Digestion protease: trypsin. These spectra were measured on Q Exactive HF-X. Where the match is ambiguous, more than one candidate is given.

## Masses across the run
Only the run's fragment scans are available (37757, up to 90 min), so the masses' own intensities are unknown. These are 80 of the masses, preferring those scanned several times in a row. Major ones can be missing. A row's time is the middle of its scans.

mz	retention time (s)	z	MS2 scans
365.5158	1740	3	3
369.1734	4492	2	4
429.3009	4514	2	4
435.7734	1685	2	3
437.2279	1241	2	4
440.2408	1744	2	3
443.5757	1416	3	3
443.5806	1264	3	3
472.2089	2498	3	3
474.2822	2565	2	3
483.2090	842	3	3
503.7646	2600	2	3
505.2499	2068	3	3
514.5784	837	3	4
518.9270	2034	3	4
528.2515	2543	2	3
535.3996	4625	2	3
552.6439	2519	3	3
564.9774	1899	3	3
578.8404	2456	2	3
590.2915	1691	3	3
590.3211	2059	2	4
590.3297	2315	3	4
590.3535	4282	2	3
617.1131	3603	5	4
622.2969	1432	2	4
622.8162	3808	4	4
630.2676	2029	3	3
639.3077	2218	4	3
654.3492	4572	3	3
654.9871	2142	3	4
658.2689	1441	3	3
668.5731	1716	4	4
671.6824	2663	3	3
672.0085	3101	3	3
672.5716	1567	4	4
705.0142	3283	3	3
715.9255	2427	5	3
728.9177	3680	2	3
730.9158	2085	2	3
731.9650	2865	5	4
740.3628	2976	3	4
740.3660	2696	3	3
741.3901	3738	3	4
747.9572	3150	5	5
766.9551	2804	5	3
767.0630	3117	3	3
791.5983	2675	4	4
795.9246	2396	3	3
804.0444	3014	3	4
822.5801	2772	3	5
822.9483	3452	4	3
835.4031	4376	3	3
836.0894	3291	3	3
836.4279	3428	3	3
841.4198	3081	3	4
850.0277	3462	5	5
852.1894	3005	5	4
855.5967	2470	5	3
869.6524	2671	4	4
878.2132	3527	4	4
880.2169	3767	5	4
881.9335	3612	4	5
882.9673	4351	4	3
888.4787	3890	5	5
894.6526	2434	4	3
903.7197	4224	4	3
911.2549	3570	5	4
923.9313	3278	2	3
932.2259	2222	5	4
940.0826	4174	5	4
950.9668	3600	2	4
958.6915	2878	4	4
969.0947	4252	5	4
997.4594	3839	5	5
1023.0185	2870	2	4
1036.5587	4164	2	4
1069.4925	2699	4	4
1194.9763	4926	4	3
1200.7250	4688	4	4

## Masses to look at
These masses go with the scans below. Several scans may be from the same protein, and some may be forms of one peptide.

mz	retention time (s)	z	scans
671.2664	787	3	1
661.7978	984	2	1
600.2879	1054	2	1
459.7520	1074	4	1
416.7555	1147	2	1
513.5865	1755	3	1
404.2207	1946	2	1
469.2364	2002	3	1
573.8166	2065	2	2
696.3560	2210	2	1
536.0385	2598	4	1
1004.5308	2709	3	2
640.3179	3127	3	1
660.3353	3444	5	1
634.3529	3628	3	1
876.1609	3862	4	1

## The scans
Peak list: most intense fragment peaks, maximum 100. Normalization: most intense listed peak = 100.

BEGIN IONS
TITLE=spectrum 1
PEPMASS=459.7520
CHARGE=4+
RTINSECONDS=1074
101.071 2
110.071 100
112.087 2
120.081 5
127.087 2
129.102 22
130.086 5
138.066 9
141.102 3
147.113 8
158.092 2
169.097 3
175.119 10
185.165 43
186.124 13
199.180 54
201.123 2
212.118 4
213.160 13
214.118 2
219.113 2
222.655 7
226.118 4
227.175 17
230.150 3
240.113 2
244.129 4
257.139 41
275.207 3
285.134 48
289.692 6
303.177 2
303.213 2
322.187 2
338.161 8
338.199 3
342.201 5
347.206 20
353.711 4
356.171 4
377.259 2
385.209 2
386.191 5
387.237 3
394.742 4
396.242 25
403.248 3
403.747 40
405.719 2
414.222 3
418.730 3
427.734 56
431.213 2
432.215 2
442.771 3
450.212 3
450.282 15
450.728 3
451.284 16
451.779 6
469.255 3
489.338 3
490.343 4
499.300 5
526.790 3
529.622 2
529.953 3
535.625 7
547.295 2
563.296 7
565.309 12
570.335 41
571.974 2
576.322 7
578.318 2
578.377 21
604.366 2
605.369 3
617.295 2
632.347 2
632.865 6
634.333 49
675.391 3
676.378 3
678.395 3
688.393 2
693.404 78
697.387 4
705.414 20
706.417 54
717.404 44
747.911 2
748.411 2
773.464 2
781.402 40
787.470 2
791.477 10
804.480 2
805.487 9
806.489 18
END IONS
Best hit: NVQTEIVNKHNDLRR
Match probability: 0.90
Alternatives: n/a
Labelled peaks:
- imm(Q), 101.071
- imm(H), 110.071
- imm(R-NH3), 112.087
- y1-NH3, 158.092
- y1, 175.119
- a2, 186.124
- b2, 214.118
- y3(2+), 222.655
- y6(2+), 405.719
- y8(2+), 526.790
- y9(2+), 576.322
- y10(2+), 632.865
- y11(2+), 697.387
- y12(2+), 747.911
- y12(2+) 13C, 748.411
Probable co-eluting peptide: HFALM[+15.9949]QR [z=2] - b2 285.134, y2 303.177, b3 356.171, y3 450.212, b4 469.255, y4 563.296, y5 634.333, y6 781.402

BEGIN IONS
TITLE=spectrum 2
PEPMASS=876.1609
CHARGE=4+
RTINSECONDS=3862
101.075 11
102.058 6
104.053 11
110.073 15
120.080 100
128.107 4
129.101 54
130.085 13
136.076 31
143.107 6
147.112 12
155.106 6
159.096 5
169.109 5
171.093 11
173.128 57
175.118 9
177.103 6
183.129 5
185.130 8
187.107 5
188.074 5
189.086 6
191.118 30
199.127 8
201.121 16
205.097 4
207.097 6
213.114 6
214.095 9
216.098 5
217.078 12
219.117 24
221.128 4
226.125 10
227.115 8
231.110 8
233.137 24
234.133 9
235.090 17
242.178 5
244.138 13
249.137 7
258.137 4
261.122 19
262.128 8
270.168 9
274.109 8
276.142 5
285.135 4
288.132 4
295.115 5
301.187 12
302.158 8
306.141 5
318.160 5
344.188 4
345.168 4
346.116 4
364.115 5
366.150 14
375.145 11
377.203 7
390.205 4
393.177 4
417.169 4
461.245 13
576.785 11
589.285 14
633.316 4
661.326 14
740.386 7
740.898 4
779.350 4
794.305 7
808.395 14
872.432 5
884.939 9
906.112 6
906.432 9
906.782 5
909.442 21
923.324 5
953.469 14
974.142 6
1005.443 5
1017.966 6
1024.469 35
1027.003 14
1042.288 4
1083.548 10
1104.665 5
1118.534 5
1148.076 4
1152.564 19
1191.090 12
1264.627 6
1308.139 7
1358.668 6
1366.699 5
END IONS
Best hit: AFM[+15.9949]SEGFTSFSQIFHSSDLTIKDTFAEASQR
Match probability: 0.99
Alternatives: n/a
Labelled peaks:
- imm(M), 104.053
- imm(H), 110.073
- imm(F), 120.080
- y1, 175.118
- a2, 191.118
- internal M[+15.9949]SE, 364.115
- b3, 366.150
- internal GFTS, 393.177
- y4, 461.245
- y10(2+), 576.785
- y6, 661.326
- y7, 808.395
- y23(3+), 872.432
- y16(2+), 884.939
- y24(3+), 906.112
- y8, 909.442
- y17(2+), 953.469
- y26(3+), 974.142
- y9, 1024.469
- y18(2+), 1027.003
- y19(2+), 1083.548
- y10, 1152.564
- y21(2+), 1191.090
- y22(2+), 1264.627
- y23(2+), 1308.139
- y24(2+), 1358.668
- y12, 1366.699

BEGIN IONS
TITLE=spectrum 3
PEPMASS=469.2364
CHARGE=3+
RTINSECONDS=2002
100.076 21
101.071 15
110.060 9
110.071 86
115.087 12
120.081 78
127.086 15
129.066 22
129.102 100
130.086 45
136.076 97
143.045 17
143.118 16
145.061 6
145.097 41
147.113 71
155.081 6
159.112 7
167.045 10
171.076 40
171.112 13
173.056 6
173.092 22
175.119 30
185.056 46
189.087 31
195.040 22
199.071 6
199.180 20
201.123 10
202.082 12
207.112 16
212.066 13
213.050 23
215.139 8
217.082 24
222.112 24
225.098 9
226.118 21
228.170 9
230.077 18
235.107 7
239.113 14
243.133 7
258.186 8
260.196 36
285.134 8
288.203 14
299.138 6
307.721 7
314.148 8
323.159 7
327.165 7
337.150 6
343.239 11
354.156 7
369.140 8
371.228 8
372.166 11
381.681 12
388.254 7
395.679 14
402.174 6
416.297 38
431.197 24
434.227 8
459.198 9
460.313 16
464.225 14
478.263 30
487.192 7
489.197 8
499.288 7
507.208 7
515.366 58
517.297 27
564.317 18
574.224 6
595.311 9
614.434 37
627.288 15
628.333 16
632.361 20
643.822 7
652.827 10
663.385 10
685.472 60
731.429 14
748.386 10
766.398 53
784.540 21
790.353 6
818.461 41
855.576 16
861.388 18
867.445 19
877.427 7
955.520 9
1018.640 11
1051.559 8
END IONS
Best hit: TDSFHSVGDSLLK
Match probability: 0.99
Alternatives: n/a
Labelled peaks:
- imm(H), 110.071
- imm(F), 120.081
- y1-H2O, 129.102
- y1-NH3, 130.086
- y1, 147.113
- a2, 189.087
- b2-H2O, 199.071
- b2, 217.082
- y2, 260.196
- internal SFH-H2O, 354.156
- internal SFH, 372.166
- internal SFHS, 459.198
- y4, 460.313
- y9(2+), 478.263
- internal DSFH, 487.192
- y11(2+), 595.311
- y6, 632.361
- y12-H2O(2+), 643.822
- y12(2+), 652.827
- y7, 731.429
- y8, 818.461
- y9, 955.520

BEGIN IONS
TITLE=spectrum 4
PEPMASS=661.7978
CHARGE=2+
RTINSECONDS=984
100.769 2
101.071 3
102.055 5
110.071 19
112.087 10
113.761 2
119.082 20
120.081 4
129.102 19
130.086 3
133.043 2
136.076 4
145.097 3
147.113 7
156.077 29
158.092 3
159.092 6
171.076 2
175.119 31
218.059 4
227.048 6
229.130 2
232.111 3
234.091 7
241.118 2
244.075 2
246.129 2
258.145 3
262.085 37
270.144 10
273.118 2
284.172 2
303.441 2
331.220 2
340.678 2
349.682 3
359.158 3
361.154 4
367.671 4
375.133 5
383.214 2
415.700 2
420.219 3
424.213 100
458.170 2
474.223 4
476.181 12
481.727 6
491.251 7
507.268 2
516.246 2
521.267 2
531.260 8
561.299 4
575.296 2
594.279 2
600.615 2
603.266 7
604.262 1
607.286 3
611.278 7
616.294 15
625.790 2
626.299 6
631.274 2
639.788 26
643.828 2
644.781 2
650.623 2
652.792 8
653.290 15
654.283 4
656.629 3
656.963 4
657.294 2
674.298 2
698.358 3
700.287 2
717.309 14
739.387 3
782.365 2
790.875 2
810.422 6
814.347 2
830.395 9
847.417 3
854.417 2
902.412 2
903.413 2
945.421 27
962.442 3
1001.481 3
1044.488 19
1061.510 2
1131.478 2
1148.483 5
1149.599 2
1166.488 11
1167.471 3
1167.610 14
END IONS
Best hit: TC[+57.0215]VDINEC[+57.0215]RR
Match probability: 0.99
Alternatives: n/a
Labelled peaks:
- imm(E), 102.055
- imm(R-NH3), 112.087
- imm(C(cam)), 133.043
- y1-NH3, 158.092
- y1, 175.119
- a2, 234.091
- b2-H2O, 244.075
- b2, 262.085
- y2, 331.220
- y5-NH3(2+), 359.158
- b3, 361.154
- y5(2+), 367.671
- internal C[+57.0215]VD, 375.133
- y6-NH3(2+), 415.700
- y6(2+), 424.213
- b4-H2O, 458.170
- y3-NH3, 474.223
- b4, 476.181
- y7(2+), 481.727
- y3, 491.251
- y8(2+), 531.260
- y4-NH3, 603.266
- y9(2+), 611.278
- precursor-H2O(2+), 652.792
- precursor-NH3(2+), 653.290
- y5-NH3, 717.309
- b7-H2O, 814.347
- y6-NH3, 830.395
- y6, 847.417
- y7-NH3, 945.421
- y7, 962.442
- y8-NH3, 1044.488
- y8, 1061.510
- b9, 1148.483

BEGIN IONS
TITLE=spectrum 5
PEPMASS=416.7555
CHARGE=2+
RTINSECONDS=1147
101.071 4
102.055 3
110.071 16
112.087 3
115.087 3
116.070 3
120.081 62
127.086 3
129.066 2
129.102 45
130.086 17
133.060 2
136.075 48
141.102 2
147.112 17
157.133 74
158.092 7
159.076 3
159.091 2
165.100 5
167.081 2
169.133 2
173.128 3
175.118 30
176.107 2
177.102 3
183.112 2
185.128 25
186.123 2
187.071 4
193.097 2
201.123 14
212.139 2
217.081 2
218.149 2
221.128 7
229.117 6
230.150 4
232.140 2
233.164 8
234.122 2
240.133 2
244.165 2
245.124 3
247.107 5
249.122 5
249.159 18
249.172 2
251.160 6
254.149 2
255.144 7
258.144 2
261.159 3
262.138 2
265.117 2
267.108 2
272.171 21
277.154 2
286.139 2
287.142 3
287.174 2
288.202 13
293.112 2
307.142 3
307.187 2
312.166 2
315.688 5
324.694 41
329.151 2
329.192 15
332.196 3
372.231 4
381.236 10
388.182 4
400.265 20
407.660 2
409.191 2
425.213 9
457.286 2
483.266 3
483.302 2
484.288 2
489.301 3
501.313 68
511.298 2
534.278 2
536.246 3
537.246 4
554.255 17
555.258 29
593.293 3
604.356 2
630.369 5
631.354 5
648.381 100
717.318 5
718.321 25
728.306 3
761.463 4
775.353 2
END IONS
Best hit: ALFTKPR
Match probability: 0.99
Alternatives: n/a
Labelled peaks:
- imm(R-NH3), 112.087
- imm(F), 120.081
- a2, 157.133
- y1-NH3, 158.092
- y1, 175.118
- b2, 185.128
- internal TK-H2O, 212.139
- internal FT-CO, 221.128
- internal TK, 230.150
- internal LF-CO, 233.164
- internal FT, 249.122
- y4(2+), 251.160
- y2-NH3, 255.144
- internal LF, 261.159
- y2, 272.171
- y5-H2O(2+), 315.688
- y5(2+), 324.694
- b3, 332.196
- y6-H2O(2+), 372.231
- y6(2+), 381.236
- y3, 400.265
- y4-H2O, 483.302
- y4-NH3, 484.288
- y4, 501.313
- y5-H2O, 630.369
- y5-NH3, 631.354
- y5, 648.381
- y6, 761.463

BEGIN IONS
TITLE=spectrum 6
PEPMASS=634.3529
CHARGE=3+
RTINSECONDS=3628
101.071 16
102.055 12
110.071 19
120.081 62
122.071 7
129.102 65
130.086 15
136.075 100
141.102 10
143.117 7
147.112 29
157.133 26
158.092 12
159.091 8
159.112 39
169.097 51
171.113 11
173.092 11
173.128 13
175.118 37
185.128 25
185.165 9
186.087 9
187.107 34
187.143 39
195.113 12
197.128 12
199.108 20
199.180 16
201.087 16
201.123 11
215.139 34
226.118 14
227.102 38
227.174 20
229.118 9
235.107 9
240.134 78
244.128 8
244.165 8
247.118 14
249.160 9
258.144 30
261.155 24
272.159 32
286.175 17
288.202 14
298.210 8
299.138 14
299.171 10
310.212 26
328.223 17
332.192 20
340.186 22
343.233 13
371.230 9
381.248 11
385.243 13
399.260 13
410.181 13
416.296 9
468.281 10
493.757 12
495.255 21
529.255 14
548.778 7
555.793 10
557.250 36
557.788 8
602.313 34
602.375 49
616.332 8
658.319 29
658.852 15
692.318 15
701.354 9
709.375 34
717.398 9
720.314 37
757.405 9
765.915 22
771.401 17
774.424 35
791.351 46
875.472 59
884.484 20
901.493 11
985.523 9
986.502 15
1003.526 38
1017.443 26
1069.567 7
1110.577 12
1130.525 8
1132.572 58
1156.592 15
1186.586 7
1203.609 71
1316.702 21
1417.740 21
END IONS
Best hit: VSALLTLAEQTGDWKLR
Match probability: 0.99
Alternatives: n/a
Labelled peaks:
- imm(Q), 101.071
- imm(E), 102.055
- y1-NH3, 158.092
- imm(W), 159.091
- a2, 159.112
- b2-H2O, 169.097
- y1, 175.118
- b2, 187.107
- b3-H2O, 240.134
- b3, 258.144
- internal SAL, 272.159
- internal TLA, 286.175
- y2, 288.202
- internal ALL, 298.210
- internal LLT-H2O, 310.212
- internal LLT, 328.223
- a4, 343.233
- b4, 371.230
- internal SALL, 385.243
- internal ALLT, 399.260
- y3, 416.296
- y8-NH3(2+), 493.757
- y9-H2O(2+), 557.788
- y10(2+), 602.313
- y4, 602.375
- y11(2+), 658.852
- y12(2+), 709.375
- y5, 717.398
- y6-NH3, 757.405
- y13(2+), 765.915
- y6, 774.424
- y7, 875.472
- y16(2+), 901.493
- y8-H2O, 985.523
- y8-NH3, 986.502
- y8, 1003.526
- y9, 1132.572
- y10-NH3, 1186.586
- y10, 1203.609
- y11, 1316.702
- y12, 1417.740

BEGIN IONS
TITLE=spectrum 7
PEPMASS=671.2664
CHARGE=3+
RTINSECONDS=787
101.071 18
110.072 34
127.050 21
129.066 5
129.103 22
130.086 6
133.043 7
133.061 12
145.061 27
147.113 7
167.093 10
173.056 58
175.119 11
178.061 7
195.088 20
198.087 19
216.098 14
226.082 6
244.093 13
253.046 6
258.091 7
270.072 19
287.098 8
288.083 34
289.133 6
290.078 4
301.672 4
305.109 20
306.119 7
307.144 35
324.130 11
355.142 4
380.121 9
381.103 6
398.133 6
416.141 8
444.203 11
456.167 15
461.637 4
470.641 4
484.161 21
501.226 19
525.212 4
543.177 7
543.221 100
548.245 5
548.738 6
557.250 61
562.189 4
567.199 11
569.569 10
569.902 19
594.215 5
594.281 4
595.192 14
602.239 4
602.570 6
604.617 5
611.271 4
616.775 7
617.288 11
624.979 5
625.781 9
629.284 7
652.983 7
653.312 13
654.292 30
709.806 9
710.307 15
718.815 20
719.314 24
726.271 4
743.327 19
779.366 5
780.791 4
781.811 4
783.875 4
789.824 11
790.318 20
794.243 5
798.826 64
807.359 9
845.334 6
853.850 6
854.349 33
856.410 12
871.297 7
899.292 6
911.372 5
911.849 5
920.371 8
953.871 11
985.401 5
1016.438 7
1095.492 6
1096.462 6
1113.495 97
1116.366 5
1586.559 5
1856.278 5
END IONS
Best hit: DGDQC[+57.0215]EGHPC[+57.0215]LNQGHC[+57.0215]K
Match probability: 0.99
Alternatives: n/a
Labelled peaks:
- imm(Q), 101.071
- imm(H), 110.072
- y1-H2O, 129.103
- y1-NH3, 130.086
- imm(C(cam)), 133.043
- a2, 145.061
- y1, 147.113
- internal GH-CO, 167.093
- b2, 173.056
- internal GH, 195.088
- internal DQ-CO, 216.098
- internal DQ, 244.093
- internal PC[+57.0215], 258.091
- b3-H2O, 270.072
- b3, 288.083
- y2-H2O, 289.133
- internal EGH-H2O, 306.119
- y2, 307.144
- internal EGH, 324.130
- b4-H2O, 398.133
- b4, 416.141
- y3, 444.203
- internal C[+57.0215]EGH, 484.161
- y4, 501.226
- y9-NH3(2+), 548.738
- y9(2+), 557.250
- y10(2+), 625.781
- y5, 629.284
- y11(2+), 654.292
- y12-H2O(2+), 709.806
- y12-H2O(2+) 13C, 710.307
- y12(2+), 718.815
- y12(2+) 13C, 719.314
- y6, 743.327
- y13-H2O(2+), 789.824
- y13-NH3(2+), 790.318
- y13(2+), 798.826
- y14-H2O(2+), 853.850
- y14-NH3(2+), 854.349
- y7, 856.410
- a8, 871.297
- b8, 899.292
- y15-H2O(2+), 911.372
- y15-NH3(2+), 911.849
- y15(2+), 920.371
- y8, 1016.438
- y9-NH3, 1096.462
- y9, 1113.495

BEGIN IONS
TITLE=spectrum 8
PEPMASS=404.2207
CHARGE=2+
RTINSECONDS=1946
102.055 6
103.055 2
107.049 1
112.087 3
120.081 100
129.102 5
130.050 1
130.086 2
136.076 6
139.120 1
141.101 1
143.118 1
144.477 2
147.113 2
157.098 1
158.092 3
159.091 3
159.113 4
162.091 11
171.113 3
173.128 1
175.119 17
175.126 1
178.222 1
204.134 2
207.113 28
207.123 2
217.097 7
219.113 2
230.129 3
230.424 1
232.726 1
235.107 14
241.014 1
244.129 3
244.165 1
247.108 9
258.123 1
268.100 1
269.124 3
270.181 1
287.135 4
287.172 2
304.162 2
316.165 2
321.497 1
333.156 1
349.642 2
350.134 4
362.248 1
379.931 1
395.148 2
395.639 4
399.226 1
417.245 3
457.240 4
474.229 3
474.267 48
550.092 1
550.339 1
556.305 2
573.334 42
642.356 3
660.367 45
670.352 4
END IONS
Best hit: FSVGLER
Match probability: 0.99
Alternatives: n/a
Labelled peaks:
- imm(E), 102.055
- imm(R-NH3), 112.087
- imm(F), 120.081
- internal VG-CO, 129.102
- internal GL-CO, 143.118
- internal VG, 157.098
- y1-NH3, 158.092
- internal GL, 171.113
- y1, 175.119
- a2, 207.113
- b2-H2O, 217.097
- b2, 235.107
- internal SVG, 244.129
- internal VGL, 270.181
- y2-NH3, 287.135
- y5(2+), 287.172
- y2, 304.162
- b3-H2O, 316.165
- internal VGLE, 399.226
- y3, 417.245
- y4-NH3, 457.240
- y4, 474.267
- y5-NH3, 556.305
- y5, 573.334
- y6-H2O, 642.356
- y6, 660.367

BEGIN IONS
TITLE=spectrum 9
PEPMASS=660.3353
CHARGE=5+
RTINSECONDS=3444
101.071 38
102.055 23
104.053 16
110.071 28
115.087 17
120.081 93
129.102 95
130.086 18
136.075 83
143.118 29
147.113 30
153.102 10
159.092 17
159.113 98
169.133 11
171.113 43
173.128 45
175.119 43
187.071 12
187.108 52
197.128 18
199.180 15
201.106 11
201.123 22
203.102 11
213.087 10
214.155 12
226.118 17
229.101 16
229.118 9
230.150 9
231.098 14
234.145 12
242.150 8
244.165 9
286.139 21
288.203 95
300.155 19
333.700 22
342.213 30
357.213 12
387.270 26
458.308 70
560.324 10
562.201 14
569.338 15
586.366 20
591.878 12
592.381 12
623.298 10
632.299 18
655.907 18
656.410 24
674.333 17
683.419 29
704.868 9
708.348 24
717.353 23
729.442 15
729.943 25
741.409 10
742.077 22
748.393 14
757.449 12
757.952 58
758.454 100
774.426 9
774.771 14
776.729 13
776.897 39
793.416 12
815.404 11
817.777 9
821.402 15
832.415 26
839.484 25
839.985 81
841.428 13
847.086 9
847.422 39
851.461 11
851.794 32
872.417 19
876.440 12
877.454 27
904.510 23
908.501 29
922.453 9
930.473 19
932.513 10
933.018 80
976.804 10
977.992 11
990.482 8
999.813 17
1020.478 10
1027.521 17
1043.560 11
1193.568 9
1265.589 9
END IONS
Best hit: QLQESLSHNPELGLAQGSFAFIHKDFDIR
Match probability: 0.90
Alternatives: n/a
Labelled peaks:
- a1, 101.071
- imm(E), 102.055
- imm(H), 110.071
- imm(F), 120.081
- y1, 175.119
- a2, 214.155
- b2, 242.150
- y2, 288.203
- internal ELG, 300.155
- a3, 342.213
- b11-H2O(2+), 623.298
- b11(2+), 632.299
- y11(2+), 704.868
- b13-H2O(2+), 708.348
- b13(2+), 717.353
- y12(2+), 748.393
- y13(2+), 776.897
- y6, 793.416
- y14-NH3(2+), 832.415
- y15(2+), 876.440
- y7, 930.473
- b9-NH3, 1020.478
- y8, 1043.560

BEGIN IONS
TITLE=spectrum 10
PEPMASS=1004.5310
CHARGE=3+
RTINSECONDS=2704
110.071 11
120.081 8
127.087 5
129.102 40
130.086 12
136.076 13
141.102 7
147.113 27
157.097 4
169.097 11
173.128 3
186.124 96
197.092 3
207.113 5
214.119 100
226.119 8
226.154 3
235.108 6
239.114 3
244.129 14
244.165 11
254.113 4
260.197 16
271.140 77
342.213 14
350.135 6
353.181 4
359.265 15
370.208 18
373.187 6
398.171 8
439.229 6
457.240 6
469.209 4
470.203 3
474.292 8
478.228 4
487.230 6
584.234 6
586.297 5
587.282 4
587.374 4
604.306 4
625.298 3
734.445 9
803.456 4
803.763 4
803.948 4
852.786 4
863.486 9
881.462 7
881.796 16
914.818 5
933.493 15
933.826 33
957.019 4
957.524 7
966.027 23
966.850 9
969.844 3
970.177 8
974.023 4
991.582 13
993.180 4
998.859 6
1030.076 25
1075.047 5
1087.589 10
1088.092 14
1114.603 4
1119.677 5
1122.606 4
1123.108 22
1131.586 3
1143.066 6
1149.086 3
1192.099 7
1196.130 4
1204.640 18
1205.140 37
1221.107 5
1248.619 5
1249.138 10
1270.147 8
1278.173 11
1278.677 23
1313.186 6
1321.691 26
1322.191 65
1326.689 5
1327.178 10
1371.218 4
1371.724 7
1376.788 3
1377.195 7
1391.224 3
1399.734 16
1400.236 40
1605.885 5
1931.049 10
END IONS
Best hit: NVGVSFYADKPEVTQEQKKEFLDVIK
Match probability: 0.99
Alternatives: n/a
Labelled peaks:
- imm(F), 120.081
- y1-H2O, 129.102
- y1-NH3, 130.086
- imm(Y), 136.076
- y1, 147.113
- internal VG, 157.097
- a2, 186.124
- b2-NH3, 197.092
- internal SF-CO, 207.113
- b2, 214.119
- internal KP, 226.154
- internal SF, 235.108
- internal DK, 244.129
- b3-NH3, 254.113
- y2, 260.197
- b3, 271.140
- a4, 342.213
- internal YAD, 350.135
- b4-NH3, 353.181
- y3, 359.265
- b4, 370.208
- internal SFY, 398.171
- b5-H2O, 439.229
- b5, 457.240
- internal SFYA, 469.209
- y4, 474.292
- internal YADK, 478.228
- b6-H2O, 586.297
- b6-NH3, 587.282
- y5, 587.374
- b6, 604.306
- y6, 734.445
- y7, 863.486
- y24(3+), 933.493
- y24(3+) 13C, 933.826
- y16-H2O(2+), 957.019
- y16-H2O(2+) 13C, 957.524
- y16(2+), 966.027
- y8, 991.582
- precursor-NH3(3+), 998.859
- y17(2+), 1030.076
- b19(2+), 1075.047
- y18(2+), 1087.589
- y18(2+) 13C, 1088.092
- y19-NH3(2+), 1114.603
- y9, 1119.677
- y19(2+), 1123.108
- y20-NH3(2+), 1196.130
- y20(2+), 1204.640
- y20(2+) 13C, 1205.140
- y21(2+), 1278.173
- y21(2+) 13C, 1278.677
- y22-NH3(2+), 1313.186
- y22(2+), 1321.691
- y22(2+) 13C, 1322.191
- y23(2+), 1371.218
- y23(2+) 13C, 1371.724
- y11, 1376.788
- y24-NH3(2+), 1391.224
- y24(2+), 1399.734
- y24(2+) 13C, 1400.236
- y13, 1605.885
- y16, 1931.049

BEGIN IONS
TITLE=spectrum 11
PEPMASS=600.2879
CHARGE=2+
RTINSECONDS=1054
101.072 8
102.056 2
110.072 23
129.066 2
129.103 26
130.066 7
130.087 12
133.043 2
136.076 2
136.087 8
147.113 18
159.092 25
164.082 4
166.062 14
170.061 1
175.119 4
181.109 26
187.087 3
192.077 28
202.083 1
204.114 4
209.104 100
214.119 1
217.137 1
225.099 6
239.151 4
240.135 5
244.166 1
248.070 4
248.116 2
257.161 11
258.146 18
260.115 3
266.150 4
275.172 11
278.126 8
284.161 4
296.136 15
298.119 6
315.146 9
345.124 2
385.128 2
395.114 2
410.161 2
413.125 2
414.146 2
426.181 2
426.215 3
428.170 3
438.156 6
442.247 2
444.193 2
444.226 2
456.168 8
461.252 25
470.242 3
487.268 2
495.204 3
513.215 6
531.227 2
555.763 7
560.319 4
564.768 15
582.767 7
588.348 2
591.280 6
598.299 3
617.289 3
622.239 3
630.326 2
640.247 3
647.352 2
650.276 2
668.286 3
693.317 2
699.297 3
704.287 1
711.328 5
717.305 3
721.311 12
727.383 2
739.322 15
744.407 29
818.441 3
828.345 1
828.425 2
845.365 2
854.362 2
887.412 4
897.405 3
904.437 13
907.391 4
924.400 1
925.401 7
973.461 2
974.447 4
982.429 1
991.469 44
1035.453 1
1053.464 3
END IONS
Best hit: AHSC[+57.0215]PSVWQK
Match probability: 0.99
Alternatives: n/a
Labelled peaks:
- imm(Q), 101.072
- imm(H), 110.072
- y1-H2O, 129.103
- y1-NH3, 130.087
- imm(C(cam)), 133.043
- y1, 147.113
- imm(W), 159.092
- a2, 181.109
- b2, 209.104
- internal HS, 225.099
- internal SC[+57.0215], 248.070
- y2-H2O, 257.161
- y2-NH3, 258.146
- internal PSV-H2O, 266.150
- y2, 275.172
- b3-H2O, 278.126
- internal PSV, 284.161
- b3, 296.136
- internal WQ, 315.146
- internal SC[+57.0215]P, 345.124
- internal HSC[+57.0215], 385.128
- a4, 428.170
- b4-H2O, 438.156
- internal C[+57.0215]PSV, 444.193
- y3-NH3, 444.226
- b4, 456.168
- y3, 461.252
- internal PSVW, 470.242
- y9-H2O(2+), 555.763
- y4, 560.319
- y9(2+), 564.768
- precursor-H2O(2+), 591.280
- internal PSVWQ, 598.299
- b6-H2O, 622.239
- y5-NH3, 630.326
- b6, 640.247
- y5, 647.352
- a7, 711.328
- b7-H2O, 721.311
- y6-NH3, 727.383
- b7, 739.322
- y6, 744.407
- y7-NH3, 887.412
- a8, 897.405
- y7, 904.437
- b8-H2O, 907.391
- b8, 925.401
- y8-H2O, 973.461
- y8-NH3, 974.447
- y8, 991.469
- b9-H2O, 1035.453
- b9, 1053.464

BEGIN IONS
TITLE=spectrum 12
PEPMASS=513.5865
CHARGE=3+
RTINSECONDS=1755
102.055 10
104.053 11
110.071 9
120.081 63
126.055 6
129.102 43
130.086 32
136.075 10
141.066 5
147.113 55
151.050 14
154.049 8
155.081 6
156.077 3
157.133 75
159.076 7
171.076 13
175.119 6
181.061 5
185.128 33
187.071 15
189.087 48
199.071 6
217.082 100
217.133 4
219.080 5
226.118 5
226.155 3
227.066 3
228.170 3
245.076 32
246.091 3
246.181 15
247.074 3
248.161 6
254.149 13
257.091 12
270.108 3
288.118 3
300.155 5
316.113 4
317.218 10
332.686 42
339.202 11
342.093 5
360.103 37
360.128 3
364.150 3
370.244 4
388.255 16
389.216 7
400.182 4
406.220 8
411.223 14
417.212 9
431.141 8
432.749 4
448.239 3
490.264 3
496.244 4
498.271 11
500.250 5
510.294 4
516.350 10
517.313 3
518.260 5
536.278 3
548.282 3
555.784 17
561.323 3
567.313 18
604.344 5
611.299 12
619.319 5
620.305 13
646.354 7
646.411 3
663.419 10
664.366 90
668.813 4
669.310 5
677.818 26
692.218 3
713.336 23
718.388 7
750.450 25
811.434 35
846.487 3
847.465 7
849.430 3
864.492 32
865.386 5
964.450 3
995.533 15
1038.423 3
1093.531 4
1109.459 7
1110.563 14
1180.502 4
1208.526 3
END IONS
Best hit: LADEDMNSFKAAVK
Match probability: 0.99
Alternatives: n/a
Labelled peaks:
- imm(E), 102.055
- imm(M), 104.053
- imm(F), 120.081
- y1-H2O, 129.102
- y1-NH3, 130.086
- y1, 147.113
- a2, 157.133
- internal AD-CO, 159.076
- b2, 185.128
- internal AD, 187.071
- internal DM-CO, 219.080
- internal DE-H2O, 227.066
- y2-H2O, 228.170
- internal DE, 245.076
- internal MN, 246.091
- y2, 246.181
- internal DM, 247.074
- b3, 300.155
- internal ADE, 316.113
- y3, 317.218
- internal DED-H2O, 342.093
- internal DED, 360.103
- y4-H2O, 370.244
- y4, 388.255
- internal ADED, 431.141
- y8(2+), 432.749
- y9(2+), 498.271
- y5, 516.350
- y10(2+), 555.784
- y11-H2O(2+), 611.299
- y11(2+), 620.305
- y6, 663.419
- y12-H2O(2+), 668.813
- y12-NH3(2+), 669.310
- y12(2+), 677.818
- y13(2+), 713.336
- y7, 750.450
- y8-H2O, 846.487
- y8-NH3, 847.465
- y8, 864.492
- y9, 995.533
- y10-NH3, 1093.531
- y10, 1110.563
Probable co-eluting peptide: SEFPGVYTK [z=2] - b2 217.082, y2 248.161, b3 364.150, y3 411.223, y4 510.294, y5 567.313, y6 664.366, y7 811.434

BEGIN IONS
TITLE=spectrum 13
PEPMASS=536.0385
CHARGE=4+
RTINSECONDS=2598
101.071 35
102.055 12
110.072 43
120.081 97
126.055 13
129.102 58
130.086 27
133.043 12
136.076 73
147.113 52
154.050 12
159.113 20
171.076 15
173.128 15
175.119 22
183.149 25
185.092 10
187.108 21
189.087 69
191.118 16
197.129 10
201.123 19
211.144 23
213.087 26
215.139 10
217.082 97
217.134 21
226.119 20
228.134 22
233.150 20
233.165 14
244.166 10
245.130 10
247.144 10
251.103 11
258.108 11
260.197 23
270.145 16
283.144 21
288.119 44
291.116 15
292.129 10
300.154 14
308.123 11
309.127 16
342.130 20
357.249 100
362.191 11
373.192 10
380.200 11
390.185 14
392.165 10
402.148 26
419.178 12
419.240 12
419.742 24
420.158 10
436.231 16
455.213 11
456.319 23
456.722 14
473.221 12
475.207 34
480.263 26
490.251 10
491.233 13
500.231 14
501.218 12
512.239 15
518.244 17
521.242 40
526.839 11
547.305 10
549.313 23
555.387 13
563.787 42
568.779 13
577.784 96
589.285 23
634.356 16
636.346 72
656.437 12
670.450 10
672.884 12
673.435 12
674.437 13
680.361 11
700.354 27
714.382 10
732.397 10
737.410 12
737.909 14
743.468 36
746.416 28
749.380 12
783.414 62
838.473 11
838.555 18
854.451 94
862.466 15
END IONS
Best hit: GRTC[+57.0215]PKPDELPFSTVVPLK
Match probability: 0.99
Alternatives: n/a
Labelled peaks:
- imm(E), 102.055
- imm(F), 120.081
- y1-H2O, 129.102
- y1-NH3, 130.086
- imm(C(cam)), 133.043
- y1, 147.113
- y2, 260.197
- internal PDE, 342.130
- y3, 357.249
- internal PDEL, 455.213
- y4, 456.319
- b8(2+), 456.722
- b4, 475.207
- b9-H2O(2+), 512.239
- b9(2+), 521.242
- y5, 555.387
- b10-H2O(2+), 568.779
- b10(2+), 577.784
- y6, 656.437
- y12(2+), 672.884
- internal PKPDEL, 680.361
- b6, 700.354
- precursor(3+), 714.382
- y7, 743.468

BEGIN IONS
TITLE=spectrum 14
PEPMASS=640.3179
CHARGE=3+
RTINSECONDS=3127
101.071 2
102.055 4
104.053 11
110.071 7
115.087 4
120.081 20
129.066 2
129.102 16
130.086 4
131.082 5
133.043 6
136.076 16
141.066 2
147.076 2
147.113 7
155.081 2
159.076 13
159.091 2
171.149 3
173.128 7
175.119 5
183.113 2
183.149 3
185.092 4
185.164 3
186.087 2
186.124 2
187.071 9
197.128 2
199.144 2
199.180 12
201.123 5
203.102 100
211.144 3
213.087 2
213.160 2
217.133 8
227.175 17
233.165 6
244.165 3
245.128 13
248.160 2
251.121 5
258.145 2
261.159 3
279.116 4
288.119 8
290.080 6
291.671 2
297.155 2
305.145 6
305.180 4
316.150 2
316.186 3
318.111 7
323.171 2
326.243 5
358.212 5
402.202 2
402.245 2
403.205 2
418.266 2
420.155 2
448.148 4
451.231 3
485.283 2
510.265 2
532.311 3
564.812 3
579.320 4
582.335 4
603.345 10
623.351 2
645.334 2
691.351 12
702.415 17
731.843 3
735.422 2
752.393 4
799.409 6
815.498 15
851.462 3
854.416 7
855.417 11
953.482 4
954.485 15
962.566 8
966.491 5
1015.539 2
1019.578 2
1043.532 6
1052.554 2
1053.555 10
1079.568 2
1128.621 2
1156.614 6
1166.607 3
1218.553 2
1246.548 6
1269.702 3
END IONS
Best hit: SAEC[+57.0215]PGPAQKGYPFILPS
Match probability: 0.90
Alternatives: n/a
Labelled peaks:
- imm(Q), 101.071
- imm(E), 102.055
- imm(F), 120.081
- a2, 131.082
- imm(C(cam)), 133.043
- imm(Y), 136.076
- b2-H2O, 141.066
- b2, 159.076
- y2-H2O, 185.092
- y2, 203.102
- b3, 288.119
- internal PAQ, 297.155
- y3, 316.186
- internal PGPA, 323.171
- internal PFI, 358.212
- a4, 420.155
- b4, 448.148
- internal PGPAQ, 451.231
- internal PGPAQK, 579.320
- internal PAQKGY, 645.334
- a12, 1218.553
- b12, 1246.548
Probable co-eluting peptide: LSLDVEIATYR [z=2] - y1 175.119, b2 201.123, y4 510.265, y5 623.351, y6 752.393, y7 851.462, y8 966.491, y9 1079.568, y10 1166.607

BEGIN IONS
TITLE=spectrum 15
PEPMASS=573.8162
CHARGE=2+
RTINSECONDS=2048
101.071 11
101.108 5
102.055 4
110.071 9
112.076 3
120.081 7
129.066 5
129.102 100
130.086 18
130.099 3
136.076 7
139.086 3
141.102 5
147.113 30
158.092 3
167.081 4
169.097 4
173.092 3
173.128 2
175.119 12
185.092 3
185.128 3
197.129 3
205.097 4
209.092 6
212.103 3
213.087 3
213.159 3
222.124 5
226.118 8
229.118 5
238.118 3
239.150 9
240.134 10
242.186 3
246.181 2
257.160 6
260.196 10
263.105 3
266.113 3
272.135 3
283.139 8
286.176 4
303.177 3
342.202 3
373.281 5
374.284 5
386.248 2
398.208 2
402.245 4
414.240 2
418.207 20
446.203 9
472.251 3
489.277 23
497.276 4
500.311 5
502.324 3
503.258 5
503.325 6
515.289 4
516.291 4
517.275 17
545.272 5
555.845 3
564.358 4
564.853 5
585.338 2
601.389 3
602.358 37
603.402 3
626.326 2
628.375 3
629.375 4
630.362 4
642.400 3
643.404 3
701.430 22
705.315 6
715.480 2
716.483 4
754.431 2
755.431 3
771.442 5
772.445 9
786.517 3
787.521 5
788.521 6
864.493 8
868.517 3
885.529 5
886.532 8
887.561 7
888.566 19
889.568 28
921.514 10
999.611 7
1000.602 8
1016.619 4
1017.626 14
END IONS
Best hit: KD[-18.0106]GYVLSLNR
Match probability: 0.90
Alternatives: n/a
Labelled peaks:
- a1, 101.108
- imm(Y), 136.076
- y1-NH3, 158.092
- y1, 175.119
- b2-NH3, 209.092
- b2, 226.118
- b3-NH3, 266.113
- y2-NH3, 272.135
- b3, 283.139
- y3, 402.245
- a4, 418.207
- b4, 446.203
- y4-NH3, 472.251
- y4, 489.277
- a5, 517.275
- b5, 545.272
- y5-NH3, 585.338
- y5, 602.358
- y6, 701.430
- y7, 864.493
- y8, 921.514

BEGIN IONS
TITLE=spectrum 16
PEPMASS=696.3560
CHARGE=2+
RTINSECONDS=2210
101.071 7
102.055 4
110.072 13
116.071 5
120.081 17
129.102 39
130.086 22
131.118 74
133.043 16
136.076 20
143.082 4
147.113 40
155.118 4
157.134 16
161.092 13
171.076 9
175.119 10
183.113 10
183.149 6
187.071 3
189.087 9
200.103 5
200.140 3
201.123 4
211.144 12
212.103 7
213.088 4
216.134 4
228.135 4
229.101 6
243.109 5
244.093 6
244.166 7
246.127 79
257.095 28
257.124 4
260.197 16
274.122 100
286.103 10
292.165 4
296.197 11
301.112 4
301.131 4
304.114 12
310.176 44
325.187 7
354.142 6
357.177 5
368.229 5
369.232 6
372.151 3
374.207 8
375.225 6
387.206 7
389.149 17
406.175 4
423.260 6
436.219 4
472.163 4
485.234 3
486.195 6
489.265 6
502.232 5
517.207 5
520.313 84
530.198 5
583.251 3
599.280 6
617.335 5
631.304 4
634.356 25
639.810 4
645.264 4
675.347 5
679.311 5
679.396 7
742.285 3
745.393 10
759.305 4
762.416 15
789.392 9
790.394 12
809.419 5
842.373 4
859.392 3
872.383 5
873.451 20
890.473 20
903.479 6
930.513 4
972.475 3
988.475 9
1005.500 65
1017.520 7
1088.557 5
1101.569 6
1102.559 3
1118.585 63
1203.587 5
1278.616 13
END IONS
Best hit: IC[+57.0215]LDQQNPLYK
Match probability: 0.99
Alternatives: n/a
Labelled peaks:
- imm(Q), 101.071
- y1-H2O, 129.102
- y1-NH3, 130.086
- imm(C(cam)), 133.043
- imm(Y), 136.076
- y1, 147.113
- internal PL-CO, 183.149
- internal PL, 211.144
- internal NP, 212.103
- internal QN, 243.109
- internal DQ, 244.093
- a2, 246.127
- internal QQ, 257.124
- b2, 274.122
- y2-H2O, 292.165
- y2, 310.176
- internal NPL, 325.187
- internal LDQ, 357.177
- internal DQQ, 372.151
- internal PLY, 374.207
- b3, 387.206
- internal C[+57.0215]LD, 389.149
- y3, 423.260
- internal LDQQ, 485.234
- internal DQQN, 486.195
- b4, 502.232
- internal C[+57.0215]LDQ, 517.207
- y4, 520.313
- y5-NH3, 617.335
- y10-NH3(2+), 631.304
- y5, 634.356
- y10(2+), 639.810
- y6-NH3, 745.393
- y6, 762.416
- y7-NH3, 873.451
- y7, 890.473
- y8-NH3, 988.475
- y8, 1005.500
- y9, 1118.585
- y10, 1278.616

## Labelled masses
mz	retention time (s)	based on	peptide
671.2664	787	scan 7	DGDQC[+57.0215]EGHPC[+57.0215]LNQGHC[+57.0215]K
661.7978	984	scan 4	TC[+57.0215]VDINEC[+57.0215]RR
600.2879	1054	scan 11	AHSC[+57.0215]PSVWQK
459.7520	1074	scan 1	NVQTEIVNKHNDLRR
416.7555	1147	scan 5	ALFTKPR
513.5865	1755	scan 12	LADEDMNSFKAAVK
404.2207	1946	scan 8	FSVGLER
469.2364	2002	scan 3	TDSFHSVGDSLLK
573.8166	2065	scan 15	KD[-18.0106]GYVLSLNR
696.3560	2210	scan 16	IC[+57.0215]LDQQNPLYK
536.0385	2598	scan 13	GRTC[+57.0215]PKPDELPFSTVVPLK
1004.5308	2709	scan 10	NVGVSFYADKPEVTQEQKKEFLDVIK
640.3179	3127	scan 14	SAEC[+57.0215]PGPAQKGYPFILPS
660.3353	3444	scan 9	QLQESLSHNPELGLAQGSFAFIHKDFDIR
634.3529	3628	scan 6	VSALLTLAEQTGDWKLR
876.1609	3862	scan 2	AFM[+15.9949]SEGFTSFSQIFHSSDLTIKDTFAEASQR